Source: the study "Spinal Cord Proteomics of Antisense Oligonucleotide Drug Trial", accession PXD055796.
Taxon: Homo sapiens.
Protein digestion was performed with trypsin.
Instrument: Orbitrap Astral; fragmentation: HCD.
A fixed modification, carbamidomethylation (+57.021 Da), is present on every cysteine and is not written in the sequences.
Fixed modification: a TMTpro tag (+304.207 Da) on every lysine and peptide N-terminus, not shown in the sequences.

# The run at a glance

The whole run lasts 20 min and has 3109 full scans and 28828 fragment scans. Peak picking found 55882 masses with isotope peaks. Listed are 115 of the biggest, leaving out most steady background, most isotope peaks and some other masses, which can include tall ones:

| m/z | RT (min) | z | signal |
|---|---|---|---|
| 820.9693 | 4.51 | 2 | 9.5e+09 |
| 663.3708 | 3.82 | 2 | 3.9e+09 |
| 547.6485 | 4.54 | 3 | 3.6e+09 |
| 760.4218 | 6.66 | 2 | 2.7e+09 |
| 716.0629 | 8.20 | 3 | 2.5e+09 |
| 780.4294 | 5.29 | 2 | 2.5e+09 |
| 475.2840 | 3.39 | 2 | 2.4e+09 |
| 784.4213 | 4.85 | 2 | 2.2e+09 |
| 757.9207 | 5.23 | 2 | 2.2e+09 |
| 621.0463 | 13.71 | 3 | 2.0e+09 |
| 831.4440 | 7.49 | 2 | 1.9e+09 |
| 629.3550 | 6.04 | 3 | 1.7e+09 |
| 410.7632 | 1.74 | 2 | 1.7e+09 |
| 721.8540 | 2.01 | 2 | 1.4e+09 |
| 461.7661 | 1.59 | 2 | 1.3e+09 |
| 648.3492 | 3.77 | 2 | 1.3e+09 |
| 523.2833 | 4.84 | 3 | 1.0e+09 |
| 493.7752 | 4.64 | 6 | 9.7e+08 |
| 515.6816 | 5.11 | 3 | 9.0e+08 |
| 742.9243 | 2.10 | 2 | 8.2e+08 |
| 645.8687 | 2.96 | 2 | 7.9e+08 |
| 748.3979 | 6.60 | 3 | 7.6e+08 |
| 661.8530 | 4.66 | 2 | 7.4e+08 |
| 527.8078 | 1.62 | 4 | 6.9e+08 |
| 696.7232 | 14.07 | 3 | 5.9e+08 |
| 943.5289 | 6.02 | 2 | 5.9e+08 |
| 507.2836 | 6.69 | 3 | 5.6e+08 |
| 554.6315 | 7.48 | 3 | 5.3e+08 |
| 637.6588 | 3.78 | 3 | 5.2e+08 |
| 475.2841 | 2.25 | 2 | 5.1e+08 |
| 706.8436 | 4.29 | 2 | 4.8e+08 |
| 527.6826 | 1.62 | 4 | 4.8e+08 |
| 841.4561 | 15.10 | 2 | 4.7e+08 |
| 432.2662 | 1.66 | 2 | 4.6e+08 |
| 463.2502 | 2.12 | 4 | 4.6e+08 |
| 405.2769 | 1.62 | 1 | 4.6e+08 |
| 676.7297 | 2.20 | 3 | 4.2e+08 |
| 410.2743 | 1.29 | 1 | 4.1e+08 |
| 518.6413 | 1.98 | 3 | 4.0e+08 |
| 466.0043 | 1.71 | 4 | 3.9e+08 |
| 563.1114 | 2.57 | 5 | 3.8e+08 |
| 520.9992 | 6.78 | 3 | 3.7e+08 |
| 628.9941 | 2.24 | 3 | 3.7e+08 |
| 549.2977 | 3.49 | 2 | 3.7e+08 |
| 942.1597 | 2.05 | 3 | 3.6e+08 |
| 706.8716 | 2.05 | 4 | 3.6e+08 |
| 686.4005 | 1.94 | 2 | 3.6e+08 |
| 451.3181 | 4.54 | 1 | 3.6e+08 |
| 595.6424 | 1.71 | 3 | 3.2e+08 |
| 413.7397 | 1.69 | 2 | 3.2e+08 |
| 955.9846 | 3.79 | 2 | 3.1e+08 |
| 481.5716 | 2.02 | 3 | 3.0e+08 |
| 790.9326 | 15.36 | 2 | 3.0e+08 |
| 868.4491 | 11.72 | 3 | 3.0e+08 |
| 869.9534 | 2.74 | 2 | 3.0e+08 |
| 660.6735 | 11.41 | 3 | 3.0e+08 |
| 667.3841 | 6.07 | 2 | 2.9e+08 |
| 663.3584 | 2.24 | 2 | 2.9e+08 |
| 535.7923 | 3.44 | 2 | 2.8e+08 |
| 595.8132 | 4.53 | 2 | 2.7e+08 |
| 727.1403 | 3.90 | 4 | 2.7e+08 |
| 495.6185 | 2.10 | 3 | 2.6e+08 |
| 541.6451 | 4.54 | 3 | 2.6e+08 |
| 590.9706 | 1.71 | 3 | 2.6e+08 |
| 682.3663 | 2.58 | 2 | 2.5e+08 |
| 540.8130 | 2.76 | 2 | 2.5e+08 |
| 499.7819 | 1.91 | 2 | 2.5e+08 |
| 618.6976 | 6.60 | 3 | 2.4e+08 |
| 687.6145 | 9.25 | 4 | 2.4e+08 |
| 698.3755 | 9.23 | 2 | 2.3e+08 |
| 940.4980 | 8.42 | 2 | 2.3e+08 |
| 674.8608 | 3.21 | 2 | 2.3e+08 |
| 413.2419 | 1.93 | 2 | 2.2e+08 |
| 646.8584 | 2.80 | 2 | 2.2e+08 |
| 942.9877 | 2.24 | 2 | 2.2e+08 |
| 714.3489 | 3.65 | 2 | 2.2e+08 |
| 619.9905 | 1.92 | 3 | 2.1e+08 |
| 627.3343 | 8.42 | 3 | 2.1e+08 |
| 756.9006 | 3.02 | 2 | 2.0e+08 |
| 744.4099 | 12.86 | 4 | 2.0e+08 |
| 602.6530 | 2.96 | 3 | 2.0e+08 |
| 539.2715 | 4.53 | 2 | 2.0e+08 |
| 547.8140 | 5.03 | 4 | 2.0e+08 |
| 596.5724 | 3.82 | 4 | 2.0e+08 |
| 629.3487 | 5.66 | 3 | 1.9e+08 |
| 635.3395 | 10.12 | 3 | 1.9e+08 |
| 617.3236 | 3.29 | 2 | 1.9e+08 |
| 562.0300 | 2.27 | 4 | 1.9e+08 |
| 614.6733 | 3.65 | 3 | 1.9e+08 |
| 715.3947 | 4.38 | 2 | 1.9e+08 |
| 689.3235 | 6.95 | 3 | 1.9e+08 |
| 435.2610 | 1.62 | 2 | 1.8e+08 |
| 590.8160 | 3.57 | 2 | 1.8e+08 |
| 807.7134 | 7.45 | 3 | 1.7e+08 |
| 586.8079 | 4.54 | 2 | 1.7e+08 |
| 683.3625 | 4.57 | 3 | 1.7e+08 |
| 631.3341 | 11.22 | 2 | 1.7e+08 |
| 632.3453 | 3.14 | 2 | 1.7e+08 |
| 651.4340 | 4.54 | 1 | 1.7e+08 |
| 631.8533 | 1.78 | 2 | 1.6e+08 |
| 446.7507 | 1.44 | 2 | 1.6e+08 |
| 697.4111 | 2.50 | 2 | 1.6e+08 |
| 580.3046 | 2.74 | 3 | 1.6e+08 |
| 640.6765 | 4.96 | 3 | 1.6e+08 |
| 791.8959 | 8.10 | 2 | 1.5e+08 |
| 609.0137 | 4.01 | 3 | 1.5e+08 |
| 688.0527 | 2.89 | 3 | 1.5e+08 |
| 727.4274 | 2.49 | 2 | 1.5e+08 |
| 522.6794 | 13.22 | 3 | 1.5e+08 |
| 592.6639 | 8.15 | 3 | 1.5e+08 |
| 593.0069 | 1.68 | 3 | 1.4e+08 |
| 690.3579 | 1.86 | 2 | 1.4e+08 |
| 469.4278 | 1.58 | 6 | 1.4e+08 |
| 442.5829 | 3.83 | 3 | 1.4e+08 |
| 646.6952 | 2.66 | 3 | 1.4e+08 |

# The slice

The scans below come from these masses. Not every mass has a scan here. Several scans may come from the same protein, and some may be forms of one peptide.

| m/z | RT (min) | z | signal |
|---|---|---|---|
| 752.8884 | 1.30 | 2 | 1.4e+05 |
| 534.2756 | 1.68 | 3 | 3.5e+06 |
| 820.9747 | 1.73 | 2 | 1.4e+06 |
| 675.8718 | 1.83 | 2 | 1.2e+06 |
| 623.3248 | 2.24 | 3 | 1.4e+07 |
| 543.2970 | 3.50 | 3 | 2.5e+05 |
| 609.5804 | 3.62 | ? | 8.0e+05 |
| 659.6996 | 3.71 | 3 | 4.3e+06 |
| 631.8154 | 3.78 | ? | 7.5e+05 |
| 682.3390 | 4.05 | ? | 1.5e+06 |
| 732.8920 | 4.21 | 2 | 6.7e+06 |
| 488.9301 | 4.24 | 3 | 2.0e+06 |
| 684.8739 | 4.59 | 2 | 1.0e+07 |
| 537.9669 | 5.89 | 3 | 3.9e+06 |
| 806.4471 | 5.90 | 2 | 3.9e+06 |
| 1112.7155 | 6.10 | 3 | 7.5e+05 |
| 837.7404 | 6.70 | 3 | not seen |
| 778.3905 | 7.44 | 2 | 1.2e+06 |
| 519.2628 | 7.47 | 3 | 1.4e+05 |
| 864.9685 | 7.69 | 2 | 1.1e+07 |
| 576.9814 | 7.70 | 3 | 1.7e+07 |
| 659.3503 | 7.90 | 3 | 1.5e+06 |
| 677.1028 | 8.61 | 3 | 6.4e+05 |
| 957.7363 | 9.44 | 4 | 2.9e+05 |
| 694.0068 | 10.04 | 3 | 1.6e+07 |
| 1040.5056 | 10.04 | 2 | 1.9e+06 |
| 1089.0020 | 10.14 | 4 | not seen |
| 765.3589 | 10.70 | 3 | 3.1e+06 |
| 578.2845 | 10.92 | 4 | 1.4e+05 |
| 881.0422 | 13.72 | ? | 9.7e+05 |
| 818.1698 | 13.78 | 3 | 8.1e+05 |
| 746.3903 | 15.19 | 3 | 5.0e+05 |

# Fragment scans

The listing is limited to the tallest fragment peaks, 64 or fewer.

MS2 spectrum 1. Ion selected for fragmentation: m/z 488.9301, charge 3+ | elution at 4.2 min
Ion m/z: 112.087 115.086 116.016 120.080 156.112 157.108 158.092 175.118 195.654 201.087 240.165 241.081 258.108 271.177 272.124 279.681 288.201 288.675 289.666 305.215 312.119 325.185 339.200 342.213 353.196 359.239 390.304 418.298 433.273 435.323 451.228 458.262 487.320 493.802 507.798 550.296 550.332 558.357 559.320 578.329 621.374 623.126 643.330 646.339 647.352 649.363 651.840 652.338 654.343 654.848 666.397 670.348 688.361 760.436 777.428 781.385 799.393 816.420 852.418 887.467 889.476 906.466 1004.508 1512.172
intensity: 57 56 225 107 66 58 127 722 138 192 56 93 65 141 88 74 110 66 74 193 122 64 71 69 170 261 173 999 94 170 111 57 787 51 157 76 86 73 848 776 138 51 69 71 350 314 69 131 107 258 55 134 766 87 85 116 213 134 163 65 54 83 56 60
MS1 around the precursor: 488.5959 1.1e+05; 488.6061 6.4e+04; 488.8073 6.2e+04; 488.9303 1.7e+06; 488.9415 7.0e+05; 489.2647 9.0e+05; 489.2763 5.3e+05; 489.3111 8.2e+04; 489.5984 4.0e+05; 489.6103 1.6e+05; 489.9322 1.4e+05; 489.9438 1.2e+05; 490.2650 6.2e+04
Likeliest peptide: LCAQEAEALR
Probability correct: 99%
Fragment ions:
* 112.087 = imm. R-NH3
* 157.108 = y1-H2O
* 158.092 = y1-NH3
* 175.118 = y1
* 201.087 = int. EA
* 258.108 = int. QE
* 271.177 = y2-NH3
* 272.124 = int. AEA
* 288.201 = y2
* 305.215 = tag ion
* 342.213 = y3-NH3
* 359.239 = y3
* 390.304 = a1
* 418.298 = b1
* 550.332 = a2
* 559.320 = y5
* 578.329 = b2
* 621.374 = a3
* 649.363 = b3
* 670.348 = y6-H2O
* 688.361 = y6
* 777.428 = b4
* 799.393 = y7-NH3
* 816.420 = y7
* 887.467 = y8
* 906.466 = b5
Probable co-eluting peptide: RDELPVFER, 3+, precursor 488.94. Ions: y3 451.228, y4 550.296, y5 647.352, y6 760.436, y7 889.476, y8 1004.508

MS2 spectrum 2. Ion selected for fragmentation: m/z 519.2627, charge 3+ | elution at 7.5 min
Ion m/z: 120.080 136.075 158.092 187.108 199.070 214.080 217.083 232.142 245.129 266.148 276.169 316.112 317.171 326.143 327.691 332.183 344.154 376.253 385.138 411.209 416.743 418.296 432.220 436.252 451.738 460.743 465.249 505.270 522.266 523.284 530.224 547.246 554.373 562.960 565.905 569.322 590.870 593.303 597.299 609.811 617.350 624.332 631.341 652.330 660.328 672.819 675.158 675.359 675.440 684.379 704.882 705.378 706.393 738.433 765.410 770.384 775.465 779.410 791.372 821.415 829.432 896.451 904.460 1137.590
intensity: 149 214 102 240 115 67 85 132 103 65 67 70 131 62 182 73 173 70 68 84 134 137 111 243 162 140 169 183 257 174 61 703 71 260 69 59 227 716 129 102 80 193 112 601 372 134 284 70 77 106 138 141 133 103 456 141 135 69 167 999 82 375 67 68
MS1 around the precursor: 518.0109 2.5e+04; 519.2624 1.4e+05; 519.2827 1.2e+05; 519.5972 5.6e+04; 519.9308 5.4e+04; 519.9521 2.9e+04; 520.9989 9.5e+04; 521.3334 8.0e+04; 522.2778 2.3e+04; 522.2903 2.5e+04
Likeliest peptide: MSEIMIDAEGR
Probability correct: 99%
Fragment ions:
* 158.092 = y1-NH3
* 232.142 = y2
* 316.112 = int. DAE
* 344.154 = y3-NH3
* 432.220 = y4
* 436.252 = b1
* 505.270 = b2-H2O
* 523.284 = b2
* 530.224 = y5-NH3
* 547.246 = y5
* 624.332 = a3
* 652.330 = b3
* 660.328 = y6
* 765.410 = b4
* 791.372 = y7
* 896.451 = b5
* 904.460 = y8

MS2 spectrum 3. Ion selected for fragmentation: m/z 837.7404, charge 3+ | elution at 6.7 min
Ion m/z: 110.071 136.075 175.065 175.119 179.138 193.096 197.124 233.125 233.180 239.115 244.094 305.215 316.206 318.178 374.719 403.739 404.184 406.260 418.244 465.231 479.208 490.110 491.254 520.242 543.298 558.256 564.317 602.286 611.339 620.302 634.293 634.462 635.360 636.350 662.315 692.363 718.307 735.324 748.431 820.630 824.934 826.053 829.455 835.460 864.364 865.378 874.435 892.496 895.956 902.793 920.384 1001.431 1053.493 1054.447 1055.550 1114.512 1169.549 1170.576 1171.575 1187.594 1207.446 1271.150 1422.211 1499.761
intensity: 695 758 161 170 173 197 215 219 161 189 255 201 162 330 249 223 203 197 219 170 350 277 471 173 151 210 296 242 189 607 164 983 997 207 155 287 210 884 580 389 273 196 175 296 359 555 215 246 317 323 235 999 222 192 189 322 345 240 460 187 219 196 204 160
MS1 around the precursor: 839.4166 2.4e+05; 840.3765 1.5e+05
Likeliest peptide: CVALSGYDQVLHEDETTNR
Probability correct: 99%
Fragment ions:
* 110.071 = imm. H
* 136.075 = imm. Y
* 175.119 = y1
* 244.094 = int. DQ
* 305.215 = tag ion
* 491.254 = y4
* 564.317 = b2
* 602.286 = y5-H2O
* 620.302 = y5
* 635.360 = b3
* 662.315 = y11-H2O(2+)
* 718.307 = y6-NH3
* 735.324 = y6
* 748.431 = b4
* 835.460 = b5
* 864.364 = y7
* 892.496 = b6
* 1001.431 = y8
* 1055.550 = b7
* 1114.512 = y9
* 1170.576 = b8

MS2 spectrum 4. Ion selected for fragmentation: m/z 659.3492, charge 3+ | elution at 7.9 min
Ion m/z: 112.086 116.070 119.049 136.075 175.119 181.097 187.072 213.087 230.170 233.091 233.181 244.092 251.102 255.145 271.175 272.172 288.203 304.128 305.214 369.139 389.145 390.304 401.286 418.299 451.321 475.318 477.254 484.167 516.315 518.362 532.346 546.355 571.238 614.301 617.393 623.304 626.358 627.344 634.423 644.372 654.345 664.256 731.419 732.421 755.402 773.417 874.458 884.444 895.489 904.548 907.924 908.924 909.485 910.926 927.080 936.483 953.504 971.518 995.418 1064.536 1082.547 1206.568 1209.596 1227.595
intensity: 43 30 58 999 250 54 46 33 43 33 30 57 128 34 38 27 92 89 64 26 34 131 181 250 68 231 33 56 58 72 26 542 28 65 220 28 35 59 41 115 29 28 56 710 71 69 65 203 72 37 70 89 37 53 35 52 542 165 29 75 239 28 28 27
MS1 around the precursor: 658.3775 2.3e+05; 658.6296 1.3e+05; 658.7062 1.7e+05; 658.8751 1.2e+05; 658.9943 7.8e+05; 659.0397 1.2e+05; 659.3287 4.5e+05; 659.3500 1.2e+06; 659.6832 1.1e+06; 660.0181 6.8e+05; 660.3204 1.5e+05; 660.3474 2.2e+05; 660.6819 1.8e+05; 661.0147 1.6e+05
Likeliest peptide: unknown

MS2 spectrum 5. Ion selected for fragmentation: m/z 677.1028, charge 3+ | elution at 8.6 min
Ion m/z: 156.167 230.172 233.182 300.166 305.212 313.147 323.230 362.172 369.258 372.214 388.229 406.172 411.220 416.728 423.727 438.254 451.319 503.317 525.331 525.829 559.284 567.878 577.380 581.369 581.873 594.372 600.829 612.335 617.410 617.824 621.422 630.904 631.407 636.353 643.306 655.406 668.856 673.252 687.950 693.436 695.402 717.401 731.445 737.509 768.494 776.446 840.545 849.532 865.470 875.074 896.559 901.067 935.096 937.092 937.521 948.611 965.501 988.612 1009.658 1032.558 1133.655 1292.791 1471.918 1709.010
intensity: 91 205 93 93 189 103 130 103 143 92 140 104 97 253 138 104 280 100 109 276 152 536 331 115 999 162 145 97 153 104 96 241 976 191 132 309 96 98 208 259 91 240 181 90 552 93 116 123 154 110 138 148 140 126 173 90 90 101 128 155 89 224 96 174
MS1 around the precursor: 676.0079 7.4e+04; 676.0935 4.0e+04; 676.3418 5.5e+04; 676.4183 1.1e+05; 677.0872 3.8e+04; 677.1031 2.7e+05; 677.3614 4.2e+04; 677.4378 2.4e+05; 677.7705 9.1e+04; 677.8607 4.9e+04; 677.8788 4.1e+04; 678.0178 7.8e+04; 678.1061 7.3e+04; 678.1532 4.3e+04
Likeliest peptide: KPNTLVLGFK
Probability correct: 99%
Fragment ions:
* 305.212 = tag ion
* 313.147 = int. PNT
* 369.258 = b1(2+)
* 451.319 = y1
* 525.331 = b4(2+)
* 581.873 = b5(2+)
* 631.407 = b6(2+)
* 655.406 = y3
* 687.950 = b7(2+)
* 737.509 = b1
* 768.494 = y4
* 948.611 = b3
* 1292.791 = y9

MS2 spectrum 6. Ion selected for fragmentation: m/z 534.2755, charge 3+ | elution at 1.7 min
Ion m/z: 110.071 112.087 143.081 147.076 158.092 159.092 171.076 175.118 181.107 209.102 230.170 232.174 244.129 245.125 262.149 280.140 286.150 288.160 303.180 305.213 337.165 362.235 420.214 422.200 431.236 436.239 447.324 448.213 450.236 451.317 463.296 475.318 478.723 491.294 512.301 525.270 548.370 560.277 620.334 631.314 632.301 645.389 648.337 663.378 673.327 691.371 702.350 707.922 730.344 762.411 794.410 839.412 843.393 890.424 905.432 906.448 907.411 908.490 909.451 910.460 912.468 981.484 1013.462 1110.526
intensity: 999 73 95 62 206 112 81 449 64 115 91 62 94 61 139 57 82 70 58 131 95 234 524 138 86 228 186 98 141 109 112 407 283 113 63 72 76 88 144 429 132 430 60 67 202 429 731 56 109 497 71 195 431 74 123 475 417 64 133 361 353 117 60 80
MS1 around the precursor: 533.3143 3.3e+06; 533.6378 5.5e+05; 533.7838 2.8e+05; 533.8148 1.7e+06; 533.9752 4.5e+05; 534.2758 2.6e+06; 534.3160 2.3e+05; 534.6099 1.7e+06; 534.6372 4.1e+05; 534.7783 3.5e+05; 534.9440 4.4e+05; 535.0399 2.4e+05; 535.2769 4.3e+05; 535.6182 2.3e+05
Likeliest peptide: WEAAHAAEQQR
Probability correct: 99%
Fragment ions:
* 110.071 = imm. H
* 112.087 = imm. R-NH3
* 143.081 = int. AA
* 158.092 = y1-NH3
* 159.092 = imm. W
* 175.118 = y1
* 181.107 = int. AH-CO
* 209.102 = int. AH
* 280.140 = int. AAH
* 286.150 = y2-NH3
* 303.180 = y2
* 305.213 = tag ion
* 420.214 = y7(2+)
* 431.236 = y3
* 450.236 = b5(2+)
* 463.296 = a1
* 491.294 = b1
* 560.277 = y4
* 620.334 = b2
* 631.314 = y5
* 663.378 = a3
* 691.371 = b3
* 702.350 = y6
* 762.411 = b4
* 839.412 = y7
* 981.484 = y9
* 1110.526 = y10

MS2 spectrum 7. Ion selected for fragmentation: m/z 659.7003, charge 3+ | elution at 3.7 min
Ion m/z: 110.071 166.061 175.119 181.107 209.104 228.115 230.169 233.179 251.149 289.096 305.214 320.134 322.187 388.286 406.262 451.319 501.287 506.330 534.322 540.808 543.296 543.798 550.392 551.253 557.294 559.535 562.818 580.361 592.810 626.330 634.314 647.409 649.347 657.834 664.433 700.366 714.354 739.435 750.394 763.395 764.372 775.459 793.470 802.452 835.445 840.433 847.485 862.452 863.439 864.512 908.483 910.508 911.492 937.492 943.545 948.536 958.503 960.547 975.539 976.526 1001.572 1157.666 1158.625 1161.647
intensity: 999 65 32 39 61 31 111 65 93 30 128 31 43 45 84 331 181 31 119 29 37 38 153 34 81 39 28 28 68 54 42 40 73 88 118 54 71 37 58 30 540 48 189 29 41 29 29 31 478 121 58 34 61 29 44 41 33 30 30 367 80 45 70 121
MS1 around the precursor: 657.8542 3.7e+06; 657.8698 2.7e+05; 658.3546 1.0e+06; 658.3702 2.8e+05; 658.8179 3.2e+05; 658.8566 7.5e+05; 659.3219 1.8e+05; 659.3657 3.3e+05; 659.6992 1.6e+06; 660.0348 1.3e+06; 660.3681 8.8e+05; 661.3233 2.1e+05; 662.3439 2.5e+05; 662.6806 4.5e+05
Likeliest peptide: TQN(deam)DVLHAENVK
Probability correct: 98%
Fragment ions:
* 110.071 = imm. H
* 181.107 = int. HA-CO
* 209.104 = int. HA
* 251.149 = int. LH
* 305.214 = tag ion
* 322.187 = int. LHA
* 406.262 = b1
* 451.319 = y1
* 501.287 = y6(2+)
* 506.330 = a2
* 534.322 = b2
* 550.392 = y2
* 557.294 = b7(2+)
* 592.810 = b8(2+)
* 647.409 = y3-NH3
* 649.347 = b3
* 664.433 = y3
* 714.354 = b10(2+)
* 764.372 = b4
* 775.459 = y4-H2O
* 793.470 = y4
* 835.445 = a5
* 847.485 = y5-NH3
* 863.439 = b5
* 864.512 = y5
* 948.536 = a6
* 958.503 = b6-H2O
* 976.526 = b6
* 1001.572 = y6

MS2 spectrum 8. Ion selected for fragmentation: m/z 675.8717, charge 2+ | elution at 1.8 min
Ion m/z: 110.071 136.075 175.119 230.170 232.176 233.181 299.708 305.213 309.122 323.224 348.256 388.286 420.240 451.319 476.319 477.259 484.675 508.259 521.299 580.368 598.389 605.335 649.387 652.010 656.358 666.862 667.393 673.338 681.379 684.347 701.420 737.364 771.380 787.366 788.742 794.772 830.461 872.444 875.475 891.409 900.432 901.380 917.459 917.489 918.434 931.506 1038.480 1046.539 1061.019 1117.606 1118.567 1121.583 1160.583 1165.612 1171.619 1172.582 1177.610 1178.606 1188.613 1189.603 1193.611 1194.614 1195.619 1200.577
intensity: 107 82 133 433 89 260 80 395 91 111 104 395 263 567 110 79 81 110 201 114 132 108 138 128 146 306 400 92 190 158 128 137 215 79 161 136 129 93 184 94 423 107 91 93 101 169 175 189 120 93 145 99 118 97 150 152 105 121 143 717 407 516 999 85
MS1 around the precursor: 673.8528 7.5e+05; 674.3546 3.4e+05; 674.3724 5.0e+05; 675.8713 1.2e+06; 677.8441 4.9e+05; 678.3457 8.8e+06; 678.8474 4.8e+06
Likeliest peptide: unidentified

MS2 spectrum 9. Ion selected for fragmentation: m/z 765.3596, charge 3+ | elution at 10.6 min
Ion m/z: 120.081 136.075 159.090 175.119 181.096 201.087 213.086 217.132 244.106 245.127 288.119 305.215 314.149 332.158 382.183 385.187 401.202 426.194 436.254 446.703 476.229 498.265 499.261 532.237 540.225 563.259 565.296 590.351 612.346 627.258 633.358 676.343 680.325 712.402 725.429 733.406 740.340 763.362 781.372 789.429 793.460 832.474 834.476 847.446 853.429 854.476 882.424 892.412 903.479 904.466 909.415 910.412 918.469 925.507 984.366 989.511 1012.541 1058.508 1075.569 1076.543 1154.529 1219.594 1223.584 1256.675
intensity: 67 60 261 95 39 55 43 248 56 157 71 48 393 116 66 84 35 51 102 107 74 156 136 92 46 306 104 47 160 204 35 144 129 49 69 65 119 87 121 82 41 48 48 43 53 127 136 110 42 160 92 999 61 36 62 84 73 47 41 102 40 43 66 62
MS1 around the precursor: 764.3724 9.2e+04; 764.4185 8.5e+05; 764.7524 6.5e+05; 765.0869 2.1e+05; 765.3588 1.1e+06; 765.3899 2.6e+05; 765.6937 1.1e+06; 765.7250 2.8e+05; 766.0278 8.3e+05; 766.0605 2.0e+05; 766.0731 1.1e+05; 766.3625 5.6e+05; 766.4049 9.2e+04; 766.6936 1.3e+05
Likeliest peptide: MEDTEPFSAELLSAM(ox)M(ox)R
Probability correct: 99%
Fragment ions:
* 120.081 = imm. F
* 175.119 = y1
* 288.119 = int. SAE
* 305.215 = tag ion
* 314.149 = int. PFS-H2O
* 332.158 = int. PFS
* 401.202 = int. SAEL
* 436.254 = b1
* 476.229 = y4-CH4SO
* 532.237 = int. PFSAE
* 540.225 = y4
* 563.259 = y5-CH4SO
* 565.296 = b2
* 627.258 = y5
* 676.343 = y6-CH4SO
* 680.325 = b3
* 740.340 = y6
* 763.362 = b4-H2O
* 781.372 = b4
* 789.429 = y7-CH4SO
* 853.429 = y7
* 910.412 = b5
* 918.469 = y8-CH4SO
* 989.511 = y9-CH4SO
* 1076.543 = y10-CH4SO
* 1154.529 = b7

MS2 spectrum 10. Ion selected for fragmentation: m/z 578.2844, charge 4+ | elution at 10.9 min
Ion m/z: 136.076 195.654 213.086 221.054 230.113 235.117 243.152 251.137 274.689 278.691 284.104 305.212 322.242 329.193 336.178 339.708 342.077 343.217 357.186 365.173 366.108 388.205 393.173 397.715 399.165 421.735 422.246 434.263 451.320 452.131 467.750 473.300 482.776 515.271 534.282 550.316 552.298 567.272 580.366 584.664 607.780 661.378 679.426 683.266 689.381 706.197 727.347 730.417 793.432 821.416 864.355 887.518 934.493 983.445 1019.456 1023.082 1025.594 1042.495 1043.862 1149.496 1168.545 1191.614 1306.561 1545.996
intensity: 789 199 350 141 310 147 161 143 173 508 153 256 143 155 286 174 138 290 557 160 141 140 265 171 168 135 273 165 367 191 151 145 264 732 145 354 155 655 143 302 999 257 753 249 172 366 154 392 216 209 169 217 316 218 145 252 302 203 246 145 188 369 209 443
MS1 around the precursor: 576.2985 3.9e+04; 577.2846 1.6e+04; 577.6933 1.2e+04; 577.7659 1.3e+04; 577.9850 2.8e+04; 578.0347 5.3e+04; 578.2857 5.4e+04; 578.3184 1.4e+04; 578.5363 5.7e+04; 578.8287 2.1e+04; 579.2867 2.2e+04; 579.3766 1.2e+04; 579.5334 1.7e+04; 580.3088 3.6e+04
Likeliest peptide: LNECLQEVYEPDWPGR at M+1
Probability correct: 99%
Fragment ions:
* 136.076 = imm. Y
* 305.212 = tag ion
* 329.193 = y3
* 515.271 = y4
* 661.378 = b3
* 727.347 = y6
* 821.416 = b4
* 934.493 = b5
* 1019.456 = y8
* 1191.614 = b7

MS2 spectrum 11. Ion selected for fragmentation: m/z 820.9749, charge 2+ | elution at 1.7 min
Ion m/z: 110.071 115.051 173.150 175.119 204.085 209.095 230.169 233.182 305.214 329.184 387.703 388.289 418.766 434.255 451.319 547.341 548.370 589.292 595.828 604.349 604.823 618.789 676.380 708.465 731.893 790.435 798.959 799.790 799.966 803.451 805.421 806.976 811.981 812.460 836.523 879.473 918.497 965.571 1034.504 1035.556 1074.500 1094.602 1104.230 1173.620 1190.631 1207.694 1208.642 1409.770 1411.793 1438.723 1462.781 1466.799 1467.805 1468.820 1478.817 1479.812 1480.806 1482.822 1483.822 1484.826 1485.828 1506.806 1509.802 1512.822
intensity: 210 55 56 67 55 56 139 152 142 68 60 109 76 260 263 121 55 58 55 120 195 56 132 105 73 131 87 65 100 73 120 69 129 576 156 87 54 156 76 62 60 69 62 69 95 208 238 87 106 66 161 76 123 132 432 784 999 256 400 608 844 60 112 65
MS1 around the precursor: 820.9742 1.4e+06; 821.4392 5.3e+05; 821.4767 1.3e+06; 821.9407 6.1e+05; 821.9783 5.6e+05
Likeliest peptide: ELEEQTRK
Probability correct: 99%
Fragment ions:
* 305.214 = tag ion
* 418.766 = y4(2+)
* 434.255 = b1
* 451.319 = y1
* 547.341 = b2
* 604.349 = y7(2+)
* 676.380 = b3
* 708.465 = y3
* 805.421 = b4
* 812.460 = precursor-NH3(2+)
* 836.523 = y4
* 965.571 = y5
* 1094.602 = y6
* 1190.631 = b7
* 1207.694 = y7

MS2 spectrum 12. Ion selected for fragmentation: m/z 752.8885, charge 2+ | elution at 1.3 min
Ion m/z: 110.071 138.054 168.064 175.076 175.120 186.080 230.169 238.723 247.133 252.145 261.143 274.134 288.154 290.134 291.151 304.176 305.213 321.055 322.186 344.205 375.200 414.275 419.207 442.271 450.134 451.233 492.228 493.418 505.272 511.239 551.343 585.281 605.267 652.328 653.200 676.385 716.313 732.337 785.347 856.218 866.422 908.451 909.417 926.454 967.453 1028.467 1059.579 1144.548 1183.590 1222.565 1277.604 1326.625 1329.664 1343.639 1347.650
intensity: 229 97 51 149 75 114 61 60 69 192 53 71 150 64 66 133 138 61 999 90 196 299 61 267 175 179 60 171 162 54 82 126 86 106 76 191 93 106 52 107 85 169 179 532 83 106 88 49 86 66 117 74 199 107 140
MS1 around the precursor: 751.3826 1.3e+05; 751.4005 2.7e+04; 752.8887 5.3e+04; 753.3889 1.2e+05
Likeliest peptide: HHPPSHADFR
Probability correct: 99%
Fragment ions:
* 110.071 = imm. H
* 175.120 = y1
* 304.176 = y2-H2O
* 305.213 = tag ion
* 322.186 = y2
* 414.275 = a1
* 419.207 = y3-H2O
* 442.271 = b1
* 551.343 = a2
* 605.267 = int. PPSHAD
* 676.385 = b3
* 732.337 = y6
* 908.451 = y8-H2O
* 909.417 = y8-NH3
* 926.454 = y8
* 1183.590 = b8

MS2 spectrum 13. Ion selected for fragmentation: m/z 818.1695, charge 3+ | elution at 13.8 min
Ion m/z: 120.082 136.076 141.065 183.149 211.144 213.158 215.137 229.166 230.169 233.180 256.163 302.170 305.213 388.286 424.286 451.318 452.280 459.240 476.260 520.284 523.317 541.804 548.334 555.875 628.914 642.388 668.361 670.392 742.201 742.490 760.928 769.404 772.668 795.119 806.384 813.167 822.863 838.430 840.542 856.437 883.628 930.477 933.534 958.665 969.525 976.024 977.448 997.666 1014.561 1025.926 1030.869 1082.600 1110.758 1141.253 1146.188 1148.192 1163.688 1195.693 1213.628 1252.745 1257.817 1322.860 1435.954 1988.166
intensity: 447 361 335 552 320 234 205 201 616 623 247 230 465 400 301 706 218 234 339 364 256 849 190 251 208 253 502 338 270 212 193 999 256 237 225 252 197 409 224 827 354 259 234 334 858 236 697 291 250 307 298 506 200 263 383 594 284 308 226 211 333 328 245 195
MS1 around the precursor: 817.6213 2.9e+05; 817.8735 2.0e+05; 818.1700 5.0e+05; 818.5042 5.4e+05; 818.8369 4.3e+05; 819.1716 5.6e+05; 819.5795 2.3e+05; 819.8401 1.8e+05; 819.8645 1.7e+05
Likeliest peptide: FTDTSIILFLNKK
Probability correct: 99%
Fragment ions:
* 120.082 = imm. F
* 302.170 = int. TSI
* 305.213 = tag ion
* 424.286 = a1
* 451.318 = y1
* 452.280 = b1
* 555.875 = y4(2+)
* 668.361 = b3
* 742.490 = y7(2+)
* 769.404 = b4
* 838.430 = b5-H2O
* 856.437 = b5
* 883.628 = y2
* 969.525 = b6
* 997.666 = y3
* 1082.600 = b7
* 1110.758 = y4
* 1195.693 = b8
* 1257.817 = y5

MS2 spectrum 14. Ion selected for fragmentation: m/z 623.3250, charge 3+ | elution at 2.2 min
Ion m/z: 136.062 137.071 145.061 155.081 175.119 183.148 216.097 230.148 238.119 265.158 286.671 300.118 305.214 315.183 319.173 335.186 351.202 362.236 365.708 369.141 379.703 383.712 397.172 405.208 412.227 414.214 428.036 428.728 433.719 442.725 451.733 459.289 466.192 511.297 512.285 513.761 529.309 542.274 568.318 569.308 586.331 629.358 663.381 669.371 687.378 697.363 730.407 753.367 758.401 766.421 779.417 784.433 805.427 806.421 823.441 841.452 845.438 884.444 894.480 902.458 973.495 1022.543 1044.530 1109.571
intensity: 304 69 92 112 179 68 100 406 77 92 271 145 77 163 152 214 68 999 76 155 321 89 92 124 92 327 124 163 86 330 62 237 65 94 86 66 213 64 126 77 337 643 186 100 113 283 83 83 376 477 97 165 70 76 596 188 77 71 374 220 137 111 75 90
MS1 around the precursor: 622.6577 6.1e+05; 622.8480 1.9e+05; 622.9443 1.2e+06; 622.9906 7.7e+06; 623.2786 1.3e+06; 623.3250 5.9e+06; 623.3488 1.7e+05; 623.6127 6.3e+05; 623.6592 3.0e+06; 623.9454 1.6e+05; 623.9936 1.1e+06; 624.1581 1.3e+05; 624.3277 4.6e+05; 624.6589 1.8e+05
Likeliest peptide: PGGGPGGPGGGGQRHYR
Probability correct: 30%
Fragment ions:
* 175.119 = y1
* 305.214 = tag ion
* 459.289 = b2
* 697.363 = b14(2+)
* 766.421 = b7-H2O
* 784.433 = b7
* 1109.571 = b12

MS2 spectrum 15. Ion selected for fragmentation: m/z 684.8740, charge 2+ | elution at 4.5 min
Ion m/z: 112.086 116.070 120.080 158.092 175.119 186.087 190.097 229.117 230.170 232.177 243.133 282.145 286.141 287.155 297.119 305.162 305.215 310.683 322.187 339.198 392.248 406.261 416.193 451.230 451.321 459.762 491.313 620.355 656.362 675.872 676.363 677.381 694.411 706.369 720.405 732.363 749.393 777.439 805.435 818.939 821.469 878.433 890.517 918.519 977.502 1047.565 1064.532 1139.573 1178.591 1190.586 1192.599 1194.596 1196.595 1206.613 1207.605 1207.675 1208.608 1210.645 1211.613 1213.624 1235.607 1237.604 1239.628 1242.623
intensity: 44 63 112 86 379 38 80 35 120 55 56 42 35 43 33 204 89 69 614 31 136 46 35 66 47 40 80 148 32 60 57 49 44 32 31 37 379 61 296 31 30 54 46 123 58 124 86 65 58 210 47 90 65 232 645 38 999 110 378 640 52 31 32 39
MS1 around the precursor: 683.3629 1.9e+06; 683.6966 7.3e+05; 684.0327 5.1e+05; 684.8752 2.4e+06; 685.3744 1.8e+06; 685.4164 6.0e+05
Likeliest peptide: TNEGVIEFR
Probability correct: 99%
Fragment ions:
* 112.086 = imm. R-NH3
* 120.080 = imm. F
* 158.092 = y1-NH3
* 175.119 = y1
* 286.141 = int. EGV
* 305.162 = y2-NH3
* 305.215 = tag ion
* 322.187 = y2
* 406.261 = b1
* 451.230 = y3
* 675.872 = precursor-H2O(2+)
* 676.363 = precursor-NH3(2+)
* 706.369 = b4
* 720.405 = y6
* 777.439 = a5
* 805.435 = b5
* 918.519 = b6
* 1047.565 = b7

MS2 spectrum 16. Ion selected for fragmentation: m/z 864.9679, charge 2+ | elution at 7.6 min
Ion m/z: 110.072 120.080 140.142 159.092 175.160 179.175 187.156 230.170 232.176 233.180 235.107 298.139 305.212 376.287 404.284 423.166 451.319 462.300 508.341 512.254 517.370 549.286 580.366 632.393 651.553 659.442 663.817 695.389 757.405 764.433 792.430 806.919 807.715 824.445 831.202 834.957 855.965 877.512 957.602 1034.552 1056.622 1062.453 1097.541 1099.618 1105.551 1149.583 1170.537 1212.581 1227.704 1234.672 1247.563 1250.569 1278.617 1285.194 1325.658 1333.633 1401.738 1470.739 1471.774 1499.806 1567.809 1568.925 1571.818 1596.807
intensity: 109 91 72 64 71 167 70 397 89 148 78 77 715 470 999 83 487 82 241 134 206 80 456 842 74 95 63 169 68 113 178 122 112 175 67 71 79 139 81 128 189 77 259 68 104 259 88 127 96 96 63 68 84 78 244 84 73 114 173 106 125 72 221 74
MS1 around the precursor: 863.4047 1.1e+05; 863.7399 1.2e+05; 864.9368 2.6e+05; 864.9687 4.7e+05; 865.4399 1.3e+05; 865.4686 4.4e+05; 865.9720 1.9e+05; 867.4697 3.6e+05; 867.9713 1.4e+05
Likeliest peptide: VIDCLEDEK
Probability correct: 99%
Fragment ions:
* 376.287 = a1
* 404.284 = b1
* 451.319 = y1
* 517.370 = b2
* 549.286 = y6(2+)
* 580.366 = y2
* 632.393 = b3
* 695.389 = y3
* 764.433 = a4
* 792.430 = b4
* 824.445 = y4
* 855.965 = precursor-H2O(2+)
* 1034.552 = b6
* 1097.541 = y6
* 1149.583 = b7
* 1212.581 = y7
* 1278.617 = b8
* 1325.658 = y8

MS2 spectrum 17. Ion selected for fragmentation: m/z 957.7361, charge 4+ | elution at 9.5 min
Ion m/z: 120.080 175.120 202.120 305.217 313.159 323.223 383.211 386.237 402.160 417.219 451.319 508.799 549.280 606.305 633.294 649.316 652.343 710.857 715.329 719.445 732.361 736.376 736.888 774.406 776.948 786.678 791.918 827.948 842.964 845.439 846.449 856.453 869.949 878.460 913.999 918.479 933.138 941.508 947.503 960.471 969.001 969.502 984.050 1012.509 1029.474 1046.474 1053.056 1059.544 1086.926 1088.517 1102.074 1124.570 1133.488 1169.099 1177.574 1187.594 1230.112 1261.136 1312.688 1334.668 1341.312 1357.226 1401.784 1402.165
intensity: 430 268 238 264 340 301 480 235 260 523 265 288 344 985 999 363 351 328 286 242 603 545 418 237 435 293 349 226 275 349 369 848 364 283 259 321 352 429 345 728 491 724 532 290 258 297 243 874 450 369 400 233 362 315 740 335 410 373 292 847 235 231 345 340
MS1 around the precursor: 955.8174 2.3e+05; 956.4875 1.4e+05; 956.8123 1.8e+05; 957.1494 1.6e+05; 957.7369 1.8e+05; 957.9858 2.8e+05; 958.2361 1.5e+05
Likeliest peptide: DEGPAAAGDGLGRPLGPTPSQ(deam)SRFQVDLVSENAGR at M+1
Probability correct: 70%
Could also be: DEGPAAAGDGLGRPLGPTPSQSRFQVDLVSENAGR at M+2, 10%; DEGPAAAGDGLGRPLGPTPSQSRFQ(deam)VDLVSENAGR at M+1, 5%
Deamidation and a 13C precursor both add about 1 Da.
Fragment ions under the best match:
* 120.080 = imm. F
* 175.120 = y1
* 402.160 = int. SENA
* 417.219 = y4
* 549.280 = b2
* 606.305 = b3
* 633.294 = y6
* 715.329 = y7-NH3
* 732.361 = y7
* 736.376 = b13(2+)
* 736.888 = y13-H2O(2+)
* 774.406 = b5
* 845.439 = b6
* 846.449 = b6 M+1
* 869.949 = b16(2+)
* 918.479 = b17(2+)
* 960.471 = y9
* 969.001 = b18(2+)
* 969.502 = b18(2+) M+1
* 1059.544 = y10
* 1088.517 = b9
* 1169.099 = b22(2+)
* 1187.594 = y11
* 1334.668 = y12

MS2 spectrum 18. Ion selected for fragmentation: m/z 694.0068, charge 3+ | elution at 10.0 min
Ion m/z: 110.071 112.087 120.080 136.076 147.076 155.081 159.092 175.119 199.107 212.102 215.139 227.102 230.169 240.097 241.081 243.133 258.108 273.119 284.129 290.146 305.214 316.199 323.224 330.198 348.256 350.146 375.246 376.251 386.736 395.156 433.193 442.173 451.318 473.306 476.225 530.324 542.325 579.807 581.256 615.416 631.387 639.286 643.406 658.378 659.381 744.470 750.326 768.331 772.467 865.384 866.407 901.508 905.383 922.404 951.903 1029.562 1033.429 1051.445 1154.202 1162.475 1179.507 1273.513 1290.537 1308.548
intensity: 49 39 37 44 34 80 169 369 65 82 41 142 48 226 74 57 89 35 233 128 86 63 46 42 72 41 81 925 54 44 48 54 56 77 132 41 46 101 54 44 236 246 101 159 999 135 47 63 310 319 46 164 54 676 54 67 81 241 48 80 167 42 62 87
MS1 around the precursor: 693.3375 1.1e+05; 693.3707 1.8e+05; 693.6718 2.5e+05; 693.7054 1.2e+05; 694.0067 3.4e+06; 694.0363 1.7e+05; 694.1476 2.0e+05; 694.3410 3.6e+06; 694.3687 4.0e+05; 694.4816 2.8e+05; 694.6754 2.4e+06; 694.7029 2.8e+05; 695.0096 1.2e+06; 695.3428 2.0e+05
Likeliest peptide: APWIEQEGPEYWDR
Probability correct: 99%
Fragment ions:
* 112.087 = imm. R-NH3
* 136.076 = imm. Y
* 155.081 = int. GP
* 159.092 = imm. W
* 175.119 = y1
* 199.107 = int. PE-CO
* 215.139 = int. IE-CO
* 227.102 = int. PE
* 240.097 = int. EQ-H2O
* 243.133 = int. IE
* 258.108 = int. EQ
* 273.119 = y2-NH3
* 290.146 = y2
* 305.214 = tag ion
* 348.256 = a1
* 376.251 = b1
* 433.193 = y6(2+)
* 473.306 = b2
* 476.225 = y3
* 581.256 = y9-H2O(2+)
* 631.387 = a3
* 639.286 = y4
* 659.381 = b3
* 744.470 = a4
* 750.326 = y5-H2O
* 768.331 = y5
* 772.467 = b4
* 865.384 = y6
* 901.508 = b5
* 905.383 = y7-NH3
* 922.404 = y7
* 1029.562 = b6
* 1033.429 = y8-H2O
* 1051.445 = y8
* 1162.475 = y9-NH3
* 1179.507 = y9
* 1290.537 = y10-H2O
* 1308.548 = y10

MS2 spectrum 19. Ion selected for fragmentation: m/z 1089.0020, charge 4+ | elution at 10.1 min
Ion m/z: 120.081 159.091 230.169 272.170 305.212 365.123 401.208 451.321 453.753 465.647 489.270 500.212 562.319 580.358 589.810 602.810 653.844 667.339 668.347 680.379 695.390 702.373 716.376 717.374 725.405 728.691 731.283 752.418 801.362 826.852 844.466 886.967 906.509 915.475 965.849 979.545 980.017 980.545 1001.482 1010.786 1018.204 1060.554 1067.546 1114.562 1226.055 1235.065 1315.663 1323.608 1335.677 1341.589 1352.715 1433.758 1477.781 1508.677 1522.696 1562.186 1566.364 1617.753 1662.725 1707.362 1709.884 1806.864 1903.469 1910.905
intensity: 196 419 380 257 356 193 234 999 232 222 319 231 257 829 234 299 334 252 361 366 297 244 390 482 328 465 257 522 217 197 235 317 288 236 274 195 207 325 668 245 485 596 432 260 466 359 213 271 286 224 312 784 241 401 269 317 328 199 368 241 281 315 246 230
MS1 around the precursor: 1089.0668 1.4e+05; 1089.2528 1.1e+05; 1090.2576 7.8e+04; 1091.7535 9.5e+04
Likeliest peptide: CTIAGVAYGHVPEPEDYGCSPDEWQNSQFGDEK at M+2
Probability correct: 90%
Fragment ions:
* 120.081 = imm. F
* 159.091 = imm. W
* 305.212 = tag ion
* 451.321 = y1
* 580.358 = y2
* 695.390 = y3
* 717.374 = b11(2+)
* 731.283 = int. PEPEDY
* 752.418 = y4
* 906.509 = b6
* 1114.562 = y7
* 1433.758 = b11
* 1562.186 = b25(2+)
* 1662.725 = b27(2+)

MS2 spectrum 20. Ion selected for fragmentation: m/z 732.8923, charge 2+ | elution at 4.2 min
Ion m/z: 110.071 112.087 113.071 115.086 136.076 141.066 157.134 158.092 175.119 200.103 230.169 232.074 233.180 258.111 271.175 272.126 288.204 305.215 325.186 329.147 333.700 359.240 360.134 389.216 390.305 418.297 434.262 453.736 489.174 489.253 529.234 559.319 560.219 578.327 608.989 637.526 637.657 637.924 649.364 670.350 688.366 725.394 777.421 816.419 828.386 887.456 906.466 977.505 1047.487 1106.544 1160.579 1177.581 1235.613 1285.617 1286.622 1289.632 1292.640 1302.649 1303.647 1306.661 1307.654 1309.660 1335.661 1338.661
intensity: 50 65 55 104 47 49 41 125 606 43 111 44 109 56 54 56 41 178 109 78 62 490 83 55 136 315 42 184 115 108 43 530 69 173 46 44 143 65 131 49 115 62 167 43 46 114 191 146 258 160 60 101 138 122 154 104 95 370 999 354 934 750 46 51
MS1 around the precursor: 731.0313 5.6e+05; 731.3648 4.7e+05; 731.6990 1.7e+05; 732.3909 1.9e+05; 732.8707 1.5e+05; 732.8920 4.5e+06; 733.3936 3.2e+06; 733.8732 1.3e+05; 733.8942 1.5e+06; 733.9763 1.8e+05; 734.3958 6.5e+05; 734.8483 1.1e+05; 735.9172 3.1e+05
The same neutral mass as scan 1, in a different charge state and at about the same time. Recurring here: scan 1's b5, y1, y2, y3, y5, y6, y7 and y8.
Likeliest peptide: LCAQEAEALR
Probability correct: 99%
Fragment ions:
* 112.087 = imm. R-NH3
* 158.092 = y1-NH3
* 175.119 = y1
* 271.175 = y2-NH3
* 272.126 = int. AEA
* 288.204 = y2
* 305.215 = tag ion
* 329.147 = int. AQE
* 359.240 = y3
* 360.134 = int. CAQ
* 390.305 = a1
* 418.297 = b1
* 489.174 = int. CAQE
* 559.319 = y5
* 578.327 = b2
* 649.364 = b3
* 670.350 = y6-H2O
* 688.366 = y6
* 777.421 = b4
* 816.419 = y7
* 887.456 = y8
* 906.466 = b5
* 977.505 = b6
* 1047.487 = y9
* 1106.544 = b7
* 1177.581 = b8

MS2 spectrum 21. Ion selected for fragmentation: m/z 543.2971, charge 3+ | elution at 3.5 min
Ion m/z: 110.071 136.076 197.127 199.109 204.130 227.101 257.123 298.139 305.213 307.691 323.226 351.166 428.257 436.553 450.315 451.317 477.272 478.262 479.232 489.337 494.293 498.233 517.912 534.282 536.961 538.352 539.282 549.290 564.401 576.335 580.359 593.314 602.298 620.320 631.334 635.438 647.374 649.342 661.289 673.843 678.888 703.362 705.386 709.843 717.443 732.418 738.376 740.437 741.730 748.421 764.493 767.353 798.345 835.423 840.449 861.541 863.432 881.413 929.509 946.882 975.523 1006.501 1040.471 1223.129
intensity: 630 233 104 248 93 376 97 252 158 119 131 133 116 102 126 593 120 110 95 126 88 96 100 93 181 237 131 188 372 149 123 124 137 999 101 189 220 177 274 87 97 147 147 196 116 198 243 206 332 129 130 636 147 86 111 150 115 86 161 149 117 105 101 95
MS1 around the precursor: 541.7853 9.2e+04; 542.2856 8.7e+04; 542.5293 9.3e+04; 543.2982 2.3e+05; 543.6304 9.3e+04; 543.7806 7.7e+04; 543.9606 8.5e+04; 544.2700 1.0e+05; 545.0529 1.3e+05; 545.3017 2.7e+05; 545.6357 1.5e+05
Likeliest peptide: EDAM(ox)PEALK
Probability correct: 99%
Fragment ions:
* 298.139 = int. PEA
* 305.213 = tag ion
* 451.317 = y1
* 564.401 = y2
* 620.320 = b3
* 635.438 = y3
* 767.353 = b4
* 861.541 = y5

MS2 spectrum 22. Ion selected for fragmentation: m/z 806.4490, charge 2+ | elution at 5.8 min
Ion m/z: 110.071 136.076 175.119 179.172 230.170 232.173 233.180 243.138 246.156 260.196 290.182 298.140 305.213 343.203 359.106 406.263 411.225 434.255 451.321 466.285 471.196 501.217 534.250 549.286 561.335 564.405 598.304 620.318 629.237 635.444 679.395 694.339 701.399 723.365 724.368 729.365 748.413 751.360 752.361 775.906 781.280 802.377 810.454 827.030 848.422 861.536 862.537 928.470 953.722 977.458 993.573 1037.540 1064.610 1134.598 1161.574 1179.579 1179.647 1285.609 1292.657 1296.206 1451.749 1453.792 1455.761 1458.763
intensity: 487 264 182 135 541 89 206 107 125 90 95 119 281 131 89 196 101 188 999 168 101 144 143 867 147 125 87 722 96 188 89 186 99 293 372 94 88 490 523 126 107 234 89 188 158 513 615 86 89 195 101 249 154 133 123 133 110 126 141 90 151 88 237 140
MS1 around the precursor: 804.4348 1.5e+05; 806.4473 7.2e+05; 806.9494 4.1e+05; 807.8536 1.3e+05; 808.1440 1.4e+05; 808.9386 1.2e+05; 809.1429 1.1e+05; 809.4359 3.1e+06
Against scan 21, the neutral mass is about 15.99 Da lighter. Recurring here: scan 21's b3, y1, y2, y3 and y5. Moved by the same mass: that scan's b4 to 751.360.
Likeliest peptide: EDAMPEALK
Probability correct: 99%
Fragment ions:
* 298.140 = int. PEA
* 305.213 = tag ion
* 406.263 = a1
* 411.225 = int. PEAL
* 434.255 = b1
* 451.321 = y1
* 549.286 = b2
* 564.405 = y2
* 620.318 = b3
* 635.444 = y3
* 723.365 = a4
* 751.360 = b4
* 848.422 = b5
* 861.536 = y5
* 977.458 = b6
* 1161.574 = b8

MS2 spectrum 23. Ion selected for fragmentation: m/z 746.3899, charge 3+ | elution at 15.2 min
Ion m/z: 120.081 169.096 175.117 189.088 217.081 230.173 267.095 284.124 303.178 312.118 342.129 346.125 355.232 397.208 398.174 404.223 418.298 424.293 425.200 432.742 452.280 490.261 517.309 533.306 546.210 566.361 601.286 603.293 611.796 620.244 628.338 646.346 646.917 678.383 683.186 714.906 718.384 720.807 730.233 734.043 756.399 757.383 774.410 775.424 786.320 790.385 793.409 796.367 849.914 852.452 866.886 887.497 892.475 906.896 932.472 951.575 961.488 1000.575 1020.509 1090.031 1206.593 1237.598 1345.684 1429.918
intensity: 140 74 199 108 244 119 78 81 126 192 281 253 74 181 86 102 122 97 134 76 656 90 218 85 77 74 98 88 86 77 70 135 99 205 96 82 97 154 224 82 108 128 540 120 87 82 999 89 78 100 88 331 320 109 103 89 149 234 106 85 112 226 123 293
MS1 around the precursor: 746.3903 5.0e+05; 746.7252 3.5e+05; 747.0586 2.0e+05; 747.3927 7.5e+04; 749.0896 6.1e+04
Likeliest peptide: FPEDVSEELIQEITQR
Probability correct: 99%
Fragment ions:
* 120.081 = imm. F
* 175.117 = y1
* 189.088 = int. SE-CO
* 217.081 = int. SE
* 303.178 = y2
* 342.129 = int. PED
* 346.125 = int. SEE
* 355.232 = int. LIQ
* 404.223 = y3
* 424.293 = a1
* 452.280 = b1
* 517.309 = y4
* 628.338 = y5-H2O
* 646.346 = y5
* 678.383 = b3
* 756.399 = y6-H2O
* 757.383 = y6-NH3
* 774.410 = y6
* 793.409 = b4
* 887.497 = y7
* 892.475 = b5
* 961.488 = b6-H2O
* 1000.575 = y8
* 1237.598 = b8
* 1345.684 = y11

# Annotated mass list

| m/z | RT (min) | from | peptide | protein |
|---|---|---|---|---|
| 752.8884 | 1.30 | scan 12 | HHPPSHADFR | FARP1 |
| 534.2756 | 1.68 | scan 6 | WEAAHAAEQQR | a variant or close relative of HLA-B |
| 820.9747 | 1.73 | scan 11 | ELEEQTRK | RDX |
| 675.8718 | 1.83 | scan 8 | not assigned | - |
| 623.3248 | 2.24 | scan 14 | PGGGPGGPGGGGQRHYR (only a guess) | - |
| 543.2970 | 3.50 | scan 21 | EDAM(ox)PEALK | FARP1 |
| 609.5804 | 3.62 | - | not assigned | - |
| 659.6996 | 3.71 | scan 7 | TQN(deam)DVLHAENVK | RDX |
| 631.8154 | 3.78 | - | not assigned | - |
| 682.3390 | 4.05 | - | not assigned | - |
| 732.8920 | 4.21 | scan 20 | LCAQEAEALR | SYNM |
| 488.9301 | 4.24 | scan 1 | LCAQEAEALR | SYNM |
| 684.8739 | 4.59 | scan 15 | TNEGVIEFR | SRSF6 |
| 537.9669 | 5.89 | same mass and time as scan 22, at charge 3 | EDAMPEALK | FARP1 |
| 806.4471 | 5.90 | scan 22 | EDAMPEALK | FARP1 |
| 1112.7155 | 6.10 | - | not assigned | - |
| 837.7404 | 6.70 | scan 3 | CVALSGYDQVLHEDETTNR | GNAO1 |
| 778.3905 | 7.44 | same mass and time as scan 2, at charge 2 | MSEIMIDAEGR | DPP8 |
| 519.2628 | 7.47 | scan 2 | MSEIMIDAEGR | DPP8 |
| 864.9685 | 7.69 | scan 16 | VIDCLEDEK | SYNM |
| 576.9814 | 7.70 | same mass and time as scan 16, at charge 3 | VIDCLEDEK | SYNM |
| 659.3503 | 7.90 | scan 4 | not assigned | - |
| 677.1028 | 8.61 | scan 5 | KPNTLVLGFK | SLC12A2 |
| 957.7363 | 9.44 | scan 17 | DEGPAAAGDGLGRPLGPTPSQ(deam)SRFQVDLVSENAGR at M+1 (uncertain) | SLC12A2 |
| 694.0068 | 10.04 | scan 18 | APWIEQEGPEYWDR | HLA-B |
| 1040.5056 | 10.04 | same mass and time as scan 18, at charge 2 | APWIEQEGPEYWDR | HLA-B |
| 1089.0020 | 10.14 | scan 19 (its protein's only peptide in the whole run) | CTIAGVAYGHVPEPEDYGCSPDEWQNSQFGDEK at M+2 | ATP8A1 (rests on one peptide) |
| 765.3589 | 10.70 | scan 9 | MEDTEPFSAELLSAM(ox)M(ox)R | GNAO1 |
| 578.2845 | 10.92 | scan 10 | LNECLQEVYEPDWPGR at M+1 | BIN1 |
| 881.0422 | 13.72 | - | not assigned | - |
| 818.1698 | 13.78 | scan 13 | FTDTSIILFLNKK | a variant or close relative of GNAO1 |
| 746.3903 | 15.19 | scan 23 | FPEDVSEELIQEITQR | RDX |

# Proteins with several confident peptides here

- Scans 1, 16 and 20: 2 peptides of Synemin (SYNM, O15061). These scans cover residues 229-238 and 272-280 of its 1565 residues.
- Scans 3, 9 and 13: 3 peptides of Guanine nucleotide-binding protein G(o) subunit alpha (GNAO1, P09471) or of its close relatives.
- Scans 5 and 17: 2 peptides of Solute carrier family 12 member 2 (SLC12A2, P55011). These scans cover residues 58-92 and 880-889 of its 1212 residues.
- Scans 6 and 18: 2 peptides of HLA class I histocompatibility antigen, B alpha chain (HLA-B, P01889) or of its close relatives.
- Scans 7, 11 and 23: 3 peptides of Radixin (RDX, P35241). These scans cover residues 85-100, 364-371 and 545-556 of its 583 residues.
- Scans 12, 21 and 22: 2 peptides of FERM, ARHGEF and pleckstrin domain-containing protein 1 (FARP1, Q9Y4F1). These scans cover residues 573-581 and 702-711 of its 1045 residues.